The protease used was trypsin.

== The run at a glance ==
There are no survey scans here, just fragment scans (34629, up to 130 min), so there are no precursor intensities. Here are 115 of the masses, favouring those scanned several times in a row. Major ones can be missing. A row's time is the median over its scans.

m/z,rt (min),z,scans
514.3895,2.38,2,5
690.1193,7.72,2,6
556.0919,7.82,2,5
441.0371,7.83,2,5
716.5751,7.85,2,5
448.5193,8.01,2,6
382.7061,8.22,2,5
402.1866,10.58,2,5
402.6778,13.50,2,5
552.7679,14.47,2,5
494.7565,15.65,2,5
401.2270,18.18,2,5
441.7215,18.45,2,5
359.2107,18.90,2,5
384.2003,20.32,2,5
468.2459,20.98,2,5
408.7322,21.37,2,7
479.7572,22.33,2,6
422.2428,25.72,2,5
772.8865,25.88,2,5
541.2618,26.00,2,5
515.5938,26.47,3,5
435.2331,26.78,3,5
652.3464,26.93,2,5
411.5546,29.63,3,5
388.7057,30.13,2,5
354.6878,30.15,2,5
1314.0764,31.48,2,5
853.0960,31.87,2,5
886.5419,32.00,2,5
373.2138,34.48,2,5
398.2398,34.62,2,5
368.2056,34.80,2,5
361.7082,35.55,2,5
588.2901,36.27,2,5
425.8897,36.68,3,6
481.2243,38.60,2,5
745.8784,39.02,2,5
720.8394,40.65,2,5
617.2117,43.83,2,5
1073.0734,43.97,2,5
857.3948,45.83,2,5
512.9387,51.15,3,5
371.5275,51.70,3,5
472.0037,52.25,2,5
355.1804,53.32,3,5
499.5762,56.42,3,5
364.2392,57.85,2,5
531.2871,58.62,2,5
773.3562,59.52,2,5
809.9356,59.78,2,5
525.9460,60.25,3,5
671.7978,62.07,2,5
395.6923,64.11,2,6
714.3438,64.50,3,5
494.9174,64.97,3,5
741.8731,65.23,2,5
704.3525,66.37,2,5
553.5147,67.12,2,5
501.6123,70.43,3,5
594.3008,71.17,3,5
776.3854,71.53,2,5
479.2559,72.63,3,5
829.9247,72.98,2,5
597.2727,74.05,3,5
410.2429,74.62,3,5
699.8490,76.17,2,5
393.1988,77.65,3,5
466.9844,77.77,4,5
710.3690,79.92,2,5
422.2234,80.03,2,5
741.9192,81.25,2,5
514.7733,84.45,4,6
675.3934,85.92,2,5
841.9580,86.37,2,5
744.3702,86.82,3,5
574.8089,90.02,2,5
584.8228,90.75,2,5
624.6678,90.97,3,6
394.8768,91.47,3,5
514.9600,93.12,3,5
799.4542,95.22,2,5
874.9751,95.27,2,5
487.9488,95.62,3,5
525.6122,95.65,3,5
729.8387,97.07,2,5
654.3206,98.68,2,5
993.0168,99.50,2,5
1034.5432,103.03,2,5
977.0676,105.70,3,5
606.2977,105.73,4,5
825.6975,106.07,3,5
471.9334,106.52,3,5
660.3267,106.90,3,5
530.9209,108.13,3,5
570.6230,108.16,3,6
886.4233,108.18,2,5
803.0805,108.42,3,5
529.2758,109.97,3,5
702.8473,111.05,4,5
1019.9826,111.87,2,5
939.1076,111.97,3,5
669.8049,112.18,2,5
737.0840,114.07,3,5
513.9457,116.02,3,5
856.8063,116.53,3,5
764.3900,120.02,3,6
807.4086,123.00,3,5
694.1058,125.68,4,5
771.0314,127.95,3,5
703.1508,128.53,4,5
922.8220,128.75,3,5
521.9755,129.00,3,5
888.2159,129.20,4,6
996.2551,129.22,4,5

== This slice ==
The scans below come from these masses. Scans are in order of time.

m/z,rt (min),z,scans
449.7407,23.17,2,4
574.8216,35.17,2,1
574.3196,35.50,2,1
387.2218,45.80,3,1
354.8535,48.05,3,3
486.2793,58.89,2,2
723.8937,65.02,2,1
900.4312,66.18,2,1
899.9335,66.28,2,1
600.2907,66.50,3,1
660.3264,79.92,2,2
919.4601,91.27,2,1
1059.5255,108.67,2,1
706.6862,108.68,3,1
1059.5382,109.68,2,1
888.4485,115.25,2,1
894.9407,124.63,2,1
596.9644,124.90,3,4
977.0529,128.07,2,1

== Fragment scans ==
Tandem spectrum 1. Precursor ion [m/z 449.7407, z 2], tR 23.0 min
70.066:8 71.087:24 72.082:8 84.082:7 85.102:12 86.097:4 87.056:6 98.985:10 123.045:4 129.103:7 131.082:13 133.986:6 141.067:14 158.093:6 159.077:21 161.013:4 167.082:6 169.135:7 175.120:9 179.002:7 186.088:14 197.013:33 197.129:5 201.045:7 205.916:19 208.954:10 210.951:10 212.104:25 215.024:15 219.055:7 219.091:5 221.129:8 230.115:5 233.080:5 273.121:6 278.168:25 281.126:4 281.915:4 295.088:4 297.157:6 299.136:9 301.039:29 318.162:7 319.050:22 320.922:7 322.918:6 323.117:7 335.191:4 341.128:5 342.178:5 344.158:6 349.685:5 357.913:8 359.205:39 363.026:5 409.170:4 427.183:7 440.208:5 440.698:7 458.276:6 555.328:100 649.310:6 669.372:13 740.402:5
Fragment assignments:
y1	175.12
y3	359.21
y4	458.28
y5	555.33
y5^2	278.17
y6	669.37
y6^2	335.19
y7	740.40
b2	159.08
b3	230.12
b4	344.16
y1-17	158.09
y3-17	342.18
y4-17^2	221.13
b2-18	141.07
b3-18	212.10
a2	131.08
internal PV-28	169.14
internal AN	186.09
internal PV	197.13
internal SAN	273.12
P immonium	70.07
V immonium	72.08
N immonium	87.06
Possible identities:
1. ASANPVPSR: 99%

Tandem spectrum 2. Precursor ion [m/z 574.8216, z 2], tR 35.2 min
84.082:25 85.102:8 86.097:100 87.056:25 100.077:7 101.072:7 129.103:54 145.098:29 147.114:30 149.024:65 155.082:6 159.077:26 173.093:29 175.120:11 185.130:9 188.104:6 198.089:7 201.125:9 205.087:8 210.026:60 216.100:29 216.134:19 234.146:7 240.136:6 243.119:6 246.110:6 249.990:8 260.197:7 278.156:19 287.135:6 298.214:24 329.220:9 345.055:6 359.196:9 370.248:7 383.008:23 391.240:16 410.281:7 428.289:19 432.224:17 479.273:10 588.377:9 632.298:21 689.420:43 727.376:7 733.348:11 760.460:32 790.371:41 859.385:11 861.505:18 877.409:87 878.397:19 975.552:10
Fragment assignments:
y1	147.11
y2	260.20
y5	588.38
y6	689.42
y7	760.46
y8	861.51
y9	975.55
b2	173.09
b3	287.14
y1-18	129.10
y3-18	370.25
y9-18^2	479.27
b2-18	155.08
a2	145.10
K-17 immonium	84.08
L/I immonium	86.10
N immonium	87.06
Q immonium	101.07
Possible identities:
1. ATNTATTVQLK selected as M+1: 99%

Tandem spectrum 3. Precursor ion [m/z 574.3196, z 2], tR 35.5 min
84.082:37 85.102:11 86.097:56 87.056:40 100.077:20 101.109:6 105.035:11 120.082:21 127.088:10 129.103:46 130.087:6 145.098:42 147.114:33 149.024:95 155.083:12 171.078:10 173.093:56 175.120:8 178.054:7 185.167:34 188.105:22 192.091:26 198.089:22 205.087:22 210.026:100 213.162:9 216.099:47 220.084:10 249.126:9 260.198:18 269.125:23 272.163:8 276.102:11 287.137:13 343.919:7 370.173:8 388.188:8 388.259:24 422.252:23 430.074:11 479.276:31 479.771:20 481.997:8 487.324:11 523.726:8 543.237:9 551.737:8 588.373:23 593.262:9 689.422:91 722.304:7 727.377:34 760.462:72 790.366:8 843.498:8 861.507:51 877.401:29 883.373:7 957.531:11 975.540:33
Fragment assignments:
y1	147.11
y2	260.20
y3	388.26
y4	487.32
y5	588.37
y6	689.42
y7	760.46
y8	861.51
y9	975.54
b2	173.09
b3	287.14
b4	388.19
y1-18	129.10
y1-17	130.09
y8-18	843.50
y8-18^2	422.25
y9-18	957.53
y9-18^2	479.28
y9-17^2	479.77
b2-18	155.08
b3-18	269.13
b4-18	370.17
b6-17	543.24
a2	145.10
internal TN-28	188.11
internal TN-18	198.09
internal TN	216.10
K-17 immonium	84.08
L/I immonium	86.10
N immonium	87.06
K immonium	101.11
Possible identities:
1. ATNTATTVQLK: 99%

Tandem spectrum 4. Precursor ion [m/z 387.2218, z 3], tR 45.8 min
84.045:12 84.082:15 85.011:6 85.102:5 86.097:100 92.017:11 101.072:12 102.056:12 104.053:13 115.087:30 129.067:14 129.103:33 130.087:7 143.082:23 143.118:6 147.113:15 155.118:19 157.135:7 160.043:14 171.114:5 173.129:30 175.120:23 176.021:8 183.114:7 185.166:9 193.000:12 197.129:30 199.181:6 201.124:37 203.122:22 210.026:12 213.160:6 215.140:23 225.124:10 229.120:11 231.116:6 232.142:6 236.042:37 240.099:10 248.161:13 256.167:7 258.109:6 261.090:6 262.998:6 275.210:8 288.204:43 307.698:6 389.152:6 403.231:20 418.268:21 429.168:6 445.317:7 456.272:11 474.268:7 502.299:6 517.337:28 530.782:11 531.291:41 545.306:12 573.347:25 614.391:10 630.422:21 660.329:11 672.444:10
Fragment assignments:
y1	147.11
y2	275.21
y4	445.32
y7	672.44
b2	231.12
y1-18	129.10
y1-17	130.09
y9-18^2	456.27
a2	203.12
E-18 immonium	84.05
K-17 immonium	84.08
L/I immonium	86.10
Q immonium	101.07
E immonium	102.06
M immonium	104.05
Possible identities:
1. VMEQVGAGIKK: 90%
2. VMEQVGAGLKK: 10%

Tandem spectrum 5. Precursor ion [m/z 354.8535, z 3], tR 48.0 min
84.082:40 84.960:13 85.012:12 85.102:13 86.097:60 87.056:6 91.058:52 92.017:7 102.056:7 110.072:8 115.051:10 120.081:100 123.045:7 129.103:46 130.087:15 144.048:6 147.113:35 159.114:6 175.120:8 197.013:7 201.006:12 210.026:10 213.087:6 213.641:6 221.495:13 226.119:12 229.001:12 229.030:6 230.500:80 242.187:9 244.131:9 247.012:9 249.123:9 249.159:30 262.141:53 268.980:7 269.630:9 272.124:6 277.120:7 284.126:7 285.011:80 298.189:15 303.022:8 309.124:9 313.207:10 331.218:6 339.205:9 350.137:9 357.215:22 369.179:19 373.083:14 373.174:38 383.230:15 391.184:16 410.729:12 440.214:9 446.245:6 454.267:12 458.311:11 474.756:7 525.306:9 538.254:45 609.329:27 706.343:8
Fragment assignments:
y1	147.11
y2	262.14
y3	391.18
y4	538.25
y4^2	269.63
y6	706.34
b2	242.19
b3	357.22
b4	454.27
b5	525.31
y1-18	129.10
y1-17	130.09
y2-18	244.13
y3-18	373.17
b3-18	339.21
internal DPA	284.13
K-17 immonium	84.08
L/I immonium	86.10
E immonium	102.06
F immonium	120.08
Possible identities:
1. LKDPAFEDK: 99%

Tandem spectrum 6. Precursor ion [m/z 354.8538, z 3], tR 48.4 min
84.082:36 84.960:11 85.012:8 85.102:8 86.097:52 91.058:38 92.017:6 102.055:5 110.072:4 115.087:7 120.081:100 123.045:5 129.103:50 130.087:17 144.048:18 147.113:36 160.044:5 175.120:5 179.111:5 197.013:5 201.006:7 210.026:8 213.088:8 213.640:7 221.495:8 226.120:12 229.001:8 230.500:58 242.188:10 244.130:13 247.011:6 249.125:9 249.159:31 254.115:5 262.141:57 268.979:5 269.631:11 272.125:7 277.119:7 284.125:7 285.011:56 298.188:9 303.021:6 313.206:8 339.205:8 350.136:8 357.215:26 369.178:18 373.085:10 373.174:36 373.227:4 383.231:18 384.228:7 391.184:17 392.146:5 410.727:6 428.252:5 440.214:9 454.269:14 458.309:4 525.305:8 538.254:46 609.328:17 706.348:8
Same precursor as scan 5 and at about the same time. Shared peaks include that scan's b4, b5, y1, y2, y3, y4, y4^2 and y6.
Fragment assignments:
y1	147.11
y2	262.14
y3	391.18
y4	538.25
y4^2	269.63
y6	706.35
b2	242.19
b3	357.22
b3^2	179.11
b4	454.27
b5	525.31
y1-18	129.10
y1-17	130.09
y2-18	244.13
y3-18	373.17
b3-18	339.21
internal DP	213.09
internal FE-28	249.13
internal FE	277.12
internal DPA	284.13
internal FED	392.15
K-17 immonium	84.08
L/I immonium	86.10
E immonium	102.06
F immonium	120.08
Possible identities:
1. LKDPAFEDK: 99%

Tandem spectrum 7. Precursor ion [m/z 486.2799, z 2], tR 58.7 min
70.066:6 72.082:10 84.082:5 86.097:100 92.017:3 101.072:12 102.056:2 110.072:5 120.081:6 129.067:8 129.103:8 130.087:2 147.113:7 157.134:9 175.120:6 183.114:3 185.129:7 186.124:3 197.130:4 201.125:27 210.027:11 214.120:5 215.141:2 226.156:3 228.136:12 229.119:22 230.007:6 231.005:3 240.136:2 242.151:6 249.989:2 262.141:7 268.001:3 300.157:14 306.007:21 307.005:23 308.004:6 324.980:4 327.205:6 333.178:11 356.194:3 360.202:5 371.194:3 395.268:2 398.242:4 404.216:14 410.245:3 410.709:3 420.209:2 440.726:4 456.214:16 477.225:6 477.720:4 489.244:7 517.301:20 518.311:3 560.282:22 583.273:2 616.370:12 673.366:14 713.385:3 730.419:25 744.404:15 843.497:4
Fragment assignments:
y1	147.11
y2	262.14
y3	333.18
y4	404.22
y5	517.30
y6	616.37
y7	730.42
y8	843.50
b2	129.07
b3	242.15
b4	356.19
y1-18	129.10
y1-17	130.09
y7-17	713.39
a2	101.07
internal AI-28	157.13
internal AI	185.13
internal NV-28	186.12
internal NV	214.12
internal IN	228.14
internal INV	327.21
internal LAAD	371.19
internal AINV	398.24
V immonium	72.08
K-17 immonium	84.08
L/I immonium	86.10
Possible identities:
1. GAINVLAADK: 99%
Apparently also in the isolation window: DLALAEANR (2+, m/z 486.76): y1 175.12, b2 229.12, b3 300.16, y3 360.20, y4 489.24, y5 560.28, y6 673.37, y7 744.40

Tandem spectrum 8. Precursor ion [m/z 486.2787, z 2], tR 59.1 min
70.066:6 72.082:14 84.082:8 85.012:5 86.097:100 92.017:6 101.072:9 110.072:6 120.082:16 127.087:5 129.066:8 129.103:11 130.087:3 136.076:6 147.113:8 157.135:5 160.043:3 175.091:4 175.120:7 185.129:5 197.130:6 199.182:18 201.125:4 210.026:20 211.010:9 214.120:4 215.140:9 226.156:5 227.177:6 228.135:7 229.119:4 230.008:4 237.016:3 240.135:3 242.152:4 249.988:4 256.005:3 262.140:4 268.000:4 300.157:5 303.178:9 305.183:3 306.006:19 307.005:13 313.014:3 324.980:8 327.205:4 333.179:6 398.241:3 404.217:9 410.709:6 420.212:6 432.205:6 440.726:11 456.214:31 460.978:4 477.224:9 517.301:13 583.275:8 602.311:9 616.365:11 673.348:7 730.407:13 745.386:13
The same precursor as scan 7 and at about the same time. The peaks in common include that scan's b3, y1, y2, y3, y4, y5, y6 and y7.
Fragment assignments:
y1	147.11
y2	262.14
y3	333.18
y4	404.22
y5	517.30
y6	616.37
y7	730.41
b2	129.07
b3	242.15
y1-18	129.10
y1-17	130.09
a2	101.07
internal INV	327.21
internal AINV	398.24
V immonium	72.08
K-17 immonium	84.08
L/I immonium	86.10
Possible identities:
1. GAINVLAADK: 99%

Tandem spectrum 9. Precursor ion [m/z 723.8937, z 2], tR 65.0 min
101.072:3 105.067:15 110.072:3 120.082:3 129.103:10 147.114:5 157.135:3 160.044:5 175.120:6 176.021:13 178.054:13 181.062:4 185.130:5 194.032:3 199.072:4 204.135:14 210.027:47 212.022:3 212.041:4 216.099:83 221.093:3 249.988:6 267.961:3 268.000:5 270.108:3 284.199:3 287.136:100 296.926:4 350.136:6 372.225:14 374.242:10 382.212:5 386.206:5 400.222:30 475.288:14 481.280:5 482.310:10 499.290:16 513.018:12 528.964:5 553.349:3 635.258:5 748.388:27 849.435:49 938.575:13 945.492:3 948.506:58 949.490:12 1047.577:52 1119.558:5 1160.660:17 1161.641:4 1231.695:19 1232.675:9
Fragment assignments:
y1	147.11
y2	204.14
y4	374.24
y5	475.29
y8	748.39
y9	849.44
y10	948.51
y11	1047.58
y12	1160.66
y13	1231.70
b2	216.10
b3	287.14
b4	400.22
b5	499.29
y1-18	129.10
b2-17	199.07
b3-17	270.11
b4-18	382.21
b5-18	481.28
a4	372.23
internal AI-28	157.14
internal AI	185.13
internal AIV	284.20
Q immonium	101.07
Possible identities:
1. SQAIVVTGTDTGIGK: 99%

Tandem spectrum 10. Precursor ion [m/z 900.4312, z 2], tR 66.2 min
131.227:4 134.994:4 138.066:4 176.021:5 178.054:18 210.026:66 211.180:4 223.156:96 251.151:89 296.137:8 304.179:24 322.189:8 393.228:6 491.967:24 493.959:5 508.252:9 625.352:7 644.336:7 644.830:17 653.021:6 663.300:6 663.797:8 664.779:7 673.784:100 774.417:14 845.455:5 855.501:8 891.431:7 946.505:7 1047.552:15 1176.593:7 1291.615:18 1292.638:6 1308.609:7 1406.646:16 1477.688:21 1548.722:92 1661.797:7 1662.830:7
Fragment assignments:
y8	774.42
y9	845.46
y10	946.51
y11	1047.55
y12	1176.59
y13	1291.62
y14	1406.65
y15	1477.69
y16	1548.72
y17	1661.80
b2	251.15
b3	322.19
b4	393.23
b5	508.25
b3-18	304.18
a2	223.16
prec-17^2	891.43
Possible identities:
1. HIAADDETTASLGEAAAR selected as M+1: 99%

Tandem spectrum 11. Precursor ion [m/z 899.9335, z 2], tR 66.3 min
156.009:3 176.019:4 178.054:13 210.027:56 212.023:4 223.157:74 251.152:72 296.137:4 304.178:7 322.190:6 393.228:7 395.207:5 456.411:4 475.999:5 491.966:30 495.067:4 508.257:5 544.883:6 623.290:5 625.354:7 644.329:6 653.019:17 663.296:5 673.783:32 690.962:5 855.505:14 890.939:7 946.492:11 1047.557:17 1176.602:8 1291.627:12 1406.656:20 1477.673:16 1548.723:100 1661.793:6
Fragment assignments:
y10	946.49
y11	1047.56
y12	1176.60
y13	1291.63
y14	1406.66
y15	1477.67
y16	1548.72
y17	1661.79
b2	251.15
b3	322.19
b4	393.23
b5	508.26
b6	623.29
b3-18	304.18
a2	223.16
prec-18^2	890.94
Possible identities:
1. HIAADDETTASLGEAAAR: 90%

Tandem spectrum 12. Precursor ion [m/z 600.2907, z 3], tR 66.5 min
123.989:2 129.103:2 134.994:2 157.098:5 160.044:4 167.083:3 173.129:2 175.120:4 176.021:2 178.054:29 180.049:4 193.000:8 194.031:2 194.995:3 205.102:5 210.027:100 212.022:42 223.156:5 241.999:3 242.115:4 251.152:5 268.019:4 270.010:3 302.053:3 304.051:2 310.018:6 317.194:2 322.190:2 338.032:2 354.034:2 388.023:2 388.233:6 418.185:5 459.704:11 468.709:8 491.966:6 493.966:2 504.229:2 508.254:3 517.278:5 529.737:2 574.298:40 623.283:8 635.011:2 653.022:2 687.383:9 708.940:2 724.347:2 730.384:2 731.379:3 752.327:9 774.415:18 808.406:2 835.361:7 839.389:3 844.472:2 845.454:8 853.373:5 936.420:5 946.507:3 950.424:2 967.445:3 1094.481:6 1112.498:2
The same neutral mass as scan 11, at another charge and at about the same time. The peaks in common include that scan's b2, b3, b5, b6 and y10.
Fragment assignments:
y1	175.12
y3	317.19
y4	388.23
y5	517.28
y6	574.30
y7	687.38
y8	774.42
y9	845.45
y10	946.51
b2	251.15
b3	322.19
b5	508.25
b6	623.28
b7	752.33
b8	853.37
b11	1112.50
b8-18	835.36
b8-18^2	418.19
b9-18	936.42
b9-18^2	468.71
b10-18^2	504.23
b11-18	1094.48
a2	223.16
Possible identities:
1. HIAADDETTASLGEAAAR: 99%

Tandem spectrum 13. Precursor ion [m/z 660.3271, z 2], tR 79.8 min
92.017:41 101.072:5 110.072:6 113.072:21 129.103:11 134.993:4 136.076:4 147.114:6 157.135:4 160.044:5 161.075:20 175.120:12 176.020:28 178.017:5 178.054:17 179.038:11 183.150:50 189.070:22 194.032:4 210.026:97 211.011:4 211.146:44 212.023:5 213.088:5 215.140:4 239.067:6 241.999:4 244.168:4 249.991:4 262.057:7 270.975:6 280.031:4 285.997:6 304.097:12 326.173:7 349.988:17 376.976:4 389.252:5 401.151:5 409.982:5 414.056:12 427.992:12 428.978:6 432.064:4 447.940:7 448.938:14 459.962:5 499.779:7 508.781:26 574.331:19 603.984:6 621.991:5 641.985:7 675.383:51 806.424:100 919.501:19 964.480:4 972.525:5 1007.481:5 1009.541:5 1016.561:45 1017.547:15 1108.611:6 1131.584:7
Fragment assignments:
y1	175.12
y3	389.25
y5	574.33
y6	675.38
y7	806.42
y8	919.50
y9	1016.56
y9^2	508.78
y10	1131.58
b2	189.07
b3	304.10
b4	401.15
y9-18^2	499.78
a2	161.08
internal DPI	326.17
Q immonium	101.07
Possible identities:
1. GMDPIMTGQLTR: 99%

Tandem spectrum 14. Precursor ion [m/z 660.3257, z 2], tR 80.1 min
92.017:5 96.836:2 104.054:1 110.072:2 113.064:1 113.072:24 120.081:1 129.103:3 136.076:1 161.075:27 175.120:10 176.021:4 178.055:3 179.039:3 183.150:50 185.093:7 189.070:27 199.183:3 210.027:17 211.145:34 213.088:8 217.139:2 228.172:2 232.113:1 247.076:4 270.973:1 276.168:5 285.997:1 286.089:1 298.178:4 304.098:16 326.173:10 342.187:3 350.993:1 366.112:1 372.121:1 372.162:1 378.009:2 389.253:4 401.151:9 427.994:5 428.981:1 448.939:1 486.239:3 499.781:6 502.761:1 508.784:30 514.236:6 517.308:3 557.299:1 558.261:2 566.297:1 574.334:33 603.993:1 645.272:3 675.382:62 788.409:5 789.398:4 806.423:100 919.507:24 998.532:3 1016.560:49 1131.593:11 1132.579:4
Same precursor as scan 13 and at about the same time. Shared peaks include scan 13's y3, y5, y6, y7, y8, y9, y9^2 and y10.
Fragment assignments:
y1	175.12
y2	276.17
y3	389.25
y4	517.31
y5	574.33
y6	675.38
y7	806.42
y8	919.51
y9	1016.56
y9^2	508.78
y10	1131.59
y10^2	566.30
b2	189.07
b3	304.10
b4	401.15
b5	514.24
b6	645.27
y7-18	788.41
y7-17	789.40
y9-18^2	499.78
b3-18	286.09
a2	161.08
a5	486.24
internal PI-28	183.15
internal DP-28	185.09
internal PI	211.15
internal DP	213.09
internal MD	247.08
internal DPI	326.17
internal PIM	342.19
M immonium	104.05
Possible identities:
1. GMDPIMTGQLTR: 99%

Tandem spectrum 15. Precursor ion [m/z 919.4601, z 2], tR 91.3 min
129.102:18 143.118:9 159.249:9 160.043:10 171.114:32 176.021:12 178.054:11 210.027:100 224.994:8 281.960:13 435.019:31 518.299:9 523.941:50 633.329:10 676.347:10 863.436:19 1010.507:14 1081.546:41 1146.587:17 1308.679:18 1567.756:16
Fragment assignments:
y5	518.30
y6	633.33
y8	863.44
y9	1010.51
y10	1081.55
y12	1308.68
y15	1567.76
b2	171.11
y1-18	129.10
a2	143.12
Possible identities:
1. VAVGSDNLAFMVDADGKK selected as M+1: 90%

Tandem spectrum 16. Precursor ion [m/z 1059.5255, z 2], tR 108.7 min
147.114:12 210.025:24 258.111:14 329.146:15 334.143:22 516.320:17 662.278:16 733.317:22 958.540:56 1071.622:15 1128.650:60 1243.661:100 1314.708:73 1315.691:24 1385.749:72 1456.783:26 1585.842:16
Fragment assignments:
y1	147.11
y5	516.32
y10	958.54
y11	1071.62
y12	1128.65
y13	1243.66
y14	1314.71
y15	1385.75
y16	1456.78
y17	1585.84
b3	334.14
b6	662.28
b7	733.32
internal QE	258.11
internal AQE	329.15
Possible identities:
1. ADFAQEAAAN[Deamidated]GISGNALNALAK: 99%

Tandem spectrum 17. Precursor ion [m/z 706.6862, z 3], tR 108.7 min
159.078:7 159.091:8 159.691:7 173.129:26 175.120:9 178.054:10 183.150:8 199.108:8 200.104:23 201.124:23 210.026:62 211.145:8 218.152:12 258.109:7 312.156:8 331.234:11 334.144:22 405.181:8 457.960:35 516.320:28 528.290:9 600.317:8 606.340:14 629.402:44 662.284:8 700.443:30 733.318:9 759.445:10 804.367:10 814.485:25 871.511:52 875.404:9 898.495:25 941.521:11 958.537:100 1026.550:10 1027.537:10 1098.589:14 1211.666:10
The same neutral mass as scan 16, at another charge and at about the same time. Recurring here: scan 16's b3, b6, b7, y5 and y10.
Fragment assignments:
y2	218.15
y3	331.23
y5	516.32
y6	629.40
y7	700.44
y8	814.49
y9	871.51
y10	958.54
b3	334.14
b4	405.18
b6	662.28
b7	733.32
b8	804.37
b9	875.40
y2-17	201.12
y10-17	941.52
a2	159.08
internal AQ	200.10
internal QE	258.11
Possible identities:
1. ADFAQEAAAN[Deamidated]GISGNALNALAK: 90%

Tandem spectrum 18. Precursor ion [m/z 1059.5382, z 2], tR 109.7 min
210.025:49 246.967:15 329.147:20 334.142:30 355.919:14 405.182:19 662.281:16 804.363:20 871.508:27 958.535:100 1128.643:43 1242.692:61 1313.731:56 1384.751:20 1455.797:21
Fragment assignments:
y9	871.51
y10	958.54
y12	1128.64
y13	1242.69
y14	1313.73
y15	1384.75
y16	1455.80
b3	334.14
b4	405.18
b6	662.28
b8	804.36
internal AQE	329.15
Possible identities:
1. ADFAQEAAANGISGNALNALAK selected as M+1: 90%

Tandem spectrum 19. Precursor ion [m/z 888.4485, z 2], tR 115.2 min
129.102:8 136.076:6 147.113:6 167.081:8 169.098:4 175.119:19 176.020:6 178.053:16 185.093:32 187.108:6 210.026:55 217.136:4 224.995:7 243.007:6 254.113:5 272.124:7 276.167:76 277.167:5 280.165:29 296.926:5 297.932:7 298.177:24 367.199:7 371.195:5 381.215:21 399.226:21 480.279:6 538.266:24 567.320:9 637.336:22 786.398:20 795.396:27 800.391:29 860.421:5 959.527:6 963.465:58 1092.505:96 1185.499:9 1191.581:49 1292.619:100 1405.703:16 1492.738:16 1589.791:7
Fragment assignments:
y1	175.12
y2	276.17
y4	538.27
y5	637.34
y6	800.39
y7	963.47
y8	1092.51
y9	1191.58
y10	1292.62
y11	1405.70
y12	1492.74
y13	1589.79
y13^2	795.40
b2	187.11
b4	371.20
y13-18^2	786.40
b2-18	169.10
b6-18	567.32
internal SP-18	167.08
internal SP	185.09
internal SPS-18	254.11
internal SPS	272.12
internal PSL-18	280.17
internal PSL	298.18
internal PSLT	399.23
Y immonium	136.08
Possible identities:
1. VSPSLTVEYYVFDTR: 99%

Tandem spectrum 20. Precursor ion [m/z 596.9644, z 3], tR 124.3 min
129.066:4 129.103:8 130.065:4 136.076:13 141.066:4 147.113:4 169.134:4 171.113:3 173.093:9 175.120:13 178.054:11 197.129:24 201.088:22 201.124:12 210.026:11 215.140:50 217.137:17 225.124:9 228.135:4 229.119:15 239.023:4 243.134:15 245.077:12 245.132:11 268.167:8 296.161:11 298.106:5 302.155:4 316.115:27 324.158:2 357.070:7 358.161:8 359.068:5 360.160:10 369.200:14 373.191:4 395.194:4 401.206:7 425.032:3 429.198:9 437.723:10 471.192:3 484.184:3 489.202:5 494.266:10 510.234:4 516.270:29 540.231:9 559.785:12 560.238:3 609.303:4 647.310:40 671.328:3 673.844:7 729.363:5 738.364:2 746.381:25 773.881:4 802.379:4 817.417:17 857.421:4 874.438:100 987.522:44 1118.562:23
Fragment assignments:
y1	175.12
y3	369.20
y4	516.27
y5	647.31
y5^2	324.16
y6	746.38
y7	817.42
y8	874.44
y8^2	437.72
y9	987.52
y9^2	494.27
y10	1118.56
y10^2	559.79
y12^2	673.84
y13^2	738.36
y14^2	773.88
b2	243.13
b6	671.33
b2-18	225.12
b3-18	296.16
b5-18	540.23
a2	215.14
internal GA	129.07
internal LG	171.11
internal AE-28	173.09
internal AE	201.09
internal DI-28	201.12
internal IM-28	217.14
internal GAV	228.14
internal DI	229.12
internal ED	245.08
internal IM	245.13
internal AED-18	298.11
internal MLG	302.16
internal AED	316.12
internal EDI	358.16
internal DIM	360.16
internal MLGA	373.19
internal LAED	429.20
internal EDIM	489.20
Possible identities:
1. ELAEDIMLGAVMFGHR: 99%

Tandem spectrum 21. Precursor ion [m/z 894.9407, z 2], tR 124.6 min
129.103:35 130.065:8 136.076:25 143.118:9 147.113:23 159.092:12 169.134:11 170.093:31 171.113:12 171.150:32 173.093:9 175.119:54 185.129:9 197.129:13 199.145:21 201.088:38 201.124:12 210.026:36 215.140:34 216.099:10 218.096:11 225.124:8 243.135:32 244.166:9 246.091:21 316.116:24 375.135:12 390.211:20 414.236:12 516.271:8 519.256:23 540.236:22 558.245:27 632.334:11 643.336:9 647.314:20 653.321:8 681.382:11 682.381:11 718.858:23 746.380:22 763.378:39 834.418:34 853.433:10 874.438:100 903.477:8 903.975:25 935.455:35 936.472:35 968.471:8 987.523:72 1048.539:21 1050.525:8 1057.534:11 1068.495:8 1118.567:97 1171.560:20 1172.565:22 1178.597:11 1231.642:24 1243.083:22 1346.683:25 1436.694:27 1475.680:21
Same neutral mass as scan 20, in a different charge state and at about the same time. Shared peaks include scan 20's b2, y1, y4, y5, y6, y8, y9 and y10.
Fragment assignments:
y1	175.12
y4	516.27
y5	647.31
y6	746.38
y8	874.44
y9	987.52
y10	1118.57
y11	1231.64
y12	1346.68
b2	243.14
b5	558.25
b2-18	225.12
b5-18	540.24
b6-18	653.32
a2	215.14
internal AED	316.12
Possible identities:
1. ELAEDIMLGAVMFGHR: 99%

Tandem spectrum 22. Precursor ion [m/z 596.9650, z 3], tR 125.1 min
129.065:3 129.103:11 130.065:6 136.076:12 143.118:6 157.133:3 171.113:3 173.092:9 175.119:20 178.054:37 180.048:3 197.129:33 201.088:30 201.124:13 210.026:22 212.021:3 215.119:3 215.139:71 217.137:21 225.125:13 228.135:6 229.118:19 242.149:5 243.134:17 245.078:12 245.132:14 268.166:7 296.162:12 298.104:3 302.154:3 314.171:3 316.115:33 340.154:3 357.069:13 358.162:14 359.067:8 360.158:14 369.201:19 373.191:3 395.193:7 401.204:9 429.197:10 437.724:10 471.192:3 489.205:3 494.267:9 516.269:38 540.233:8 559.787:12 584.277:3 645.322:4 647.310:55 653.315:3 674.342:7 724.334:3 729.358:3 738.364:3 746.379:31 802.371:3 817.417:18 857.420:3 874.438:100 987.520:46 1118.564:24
Same precursor as scan 20. Shared peaks include scan 20's y7, y8, y8^2, y9, y9^2, y10, y10^2 and y13^2.
Fragment assignments:
y1	175.12
y3	369.20
y4	516.27
y5	647.31
y6	746.38
y7	817.42
y8	874.44
y8^2	437.72
y9	987.52
y9^2	494.27
y10	1118.56
y10^2	559.79
y13^2	738.36
b2	243.13
b3	314.17
b7	802.37
y6-17	729.36
y8-17	857.42
b2-18	225.13
b3-18	296.16
b5-18	540.23
b6-18	653.32
a2	215.14
internal GA	129.07
internal LG-28	143.12
internal LG	171.11
internal AE-28	173.09
internal AE	201.09
internal DI-28	201.12
internal IM-28	217.14
internal GAV	228.14
internal DI	229.12
internal LGA	242.15
internal ED	245.08
internal IM	245.13
internal AED-18	298.10
internal MLG	302.15
internal AED	316.12
internal EDI-18	340.15
internal EDI	358.16
internal DIM	360.16
internal MLGA	373.19
internal LAED	429.20
internal EDIM	489.21
Possible identities:
1. ELAEDIMLGAVMFGHR: 99%

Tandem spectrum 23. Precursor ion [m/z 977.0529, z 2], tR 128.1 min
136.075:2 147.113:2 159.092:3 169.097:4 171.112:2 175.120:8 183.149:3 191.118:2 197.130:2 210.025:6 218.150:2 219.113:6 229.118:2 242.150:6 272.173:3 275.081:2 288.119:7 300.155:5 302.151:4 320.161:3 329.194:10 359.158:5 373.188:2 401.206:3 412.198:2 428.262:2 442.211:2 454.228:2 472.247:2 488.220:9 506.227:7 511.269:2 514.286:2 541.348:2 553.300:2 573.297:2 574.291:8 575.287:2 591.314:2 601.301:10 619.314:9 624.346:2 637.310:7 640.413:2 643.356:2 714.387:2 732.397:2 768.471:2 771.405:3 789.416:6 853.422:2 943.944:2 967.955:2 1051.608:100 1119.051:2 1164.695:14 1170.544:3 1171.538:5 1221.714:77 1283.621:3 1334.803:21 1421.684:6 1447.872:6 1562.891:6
Fragment assignments:
y1	175.12
y2	272.17
y3	329.19
y4	428.26
y5	541.35
y6	640.41
y7	768.47
y9	1051.61
y10	1164.70
y11	1221.71
y12	1334.80
y13	1447.87
y14	1562.89
b2	219.11
b3	320.16
b5	506.23
b6	619.31
b7	732.40
b8	789.42
b3-18	302.15
b4-18	373.19
b5-18	488.22
b6-18	601.30
b7-18	714.39
b8-18	771.41
a2	191.12
a6	591.31
internal IG	171.11
internal DL	229.12
internal TAD	288.12
internal ADL	300.16
internal ATAD	359.16
internal TADL	401.21
internal PWQ	412.20
internal PWQV	511.27
W immonium	159.09
Possible identities:
1. FATADLIGLPWQVIVGPR: 99%

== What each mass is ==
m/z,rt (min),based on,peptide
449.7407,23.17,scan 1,ASANPVPSR
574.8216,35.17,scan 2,ATNTATTVQLK selected as M+1
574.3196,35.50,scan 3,ATNTATTVQLK
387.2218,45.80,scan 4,VMEQVGAGIKK
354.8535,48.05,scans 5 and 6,LKDPAFEDK
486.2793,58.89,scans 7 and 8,GAINVLAADK
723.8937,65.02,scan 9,SQAIVVTGTDTGIGK
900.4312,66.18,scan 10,HIAADDETTASLGEAAAR selected as M+1
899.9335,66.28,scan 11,HIAADDETTASLGEAAAR
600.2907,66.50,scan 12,HIAADDETTASLGEAAAR
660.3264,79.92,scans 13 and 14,GMDPIMTGQLTR
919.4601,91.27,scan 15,VAVGSDNLAFMVDADGKK selected as M+1
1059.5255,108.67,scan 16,ADFAQEAAAN[Deamidated]GISGNALNALAK
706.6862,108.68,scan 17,ADFAQEAAAN[Deamidated]GISGNALNALAK
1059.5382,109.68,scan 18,ADFAQEAAANGISGNALNALAK selected as M+1
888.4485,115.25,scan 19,VSPSLTVEYYVFDTR
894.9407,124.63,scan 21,ELAEDIMLGAVMFGHR
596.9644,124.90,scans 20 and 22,ELAEDIMLGAVMFGHR
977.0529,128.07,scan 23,FATADLIGLPWQVIVGPR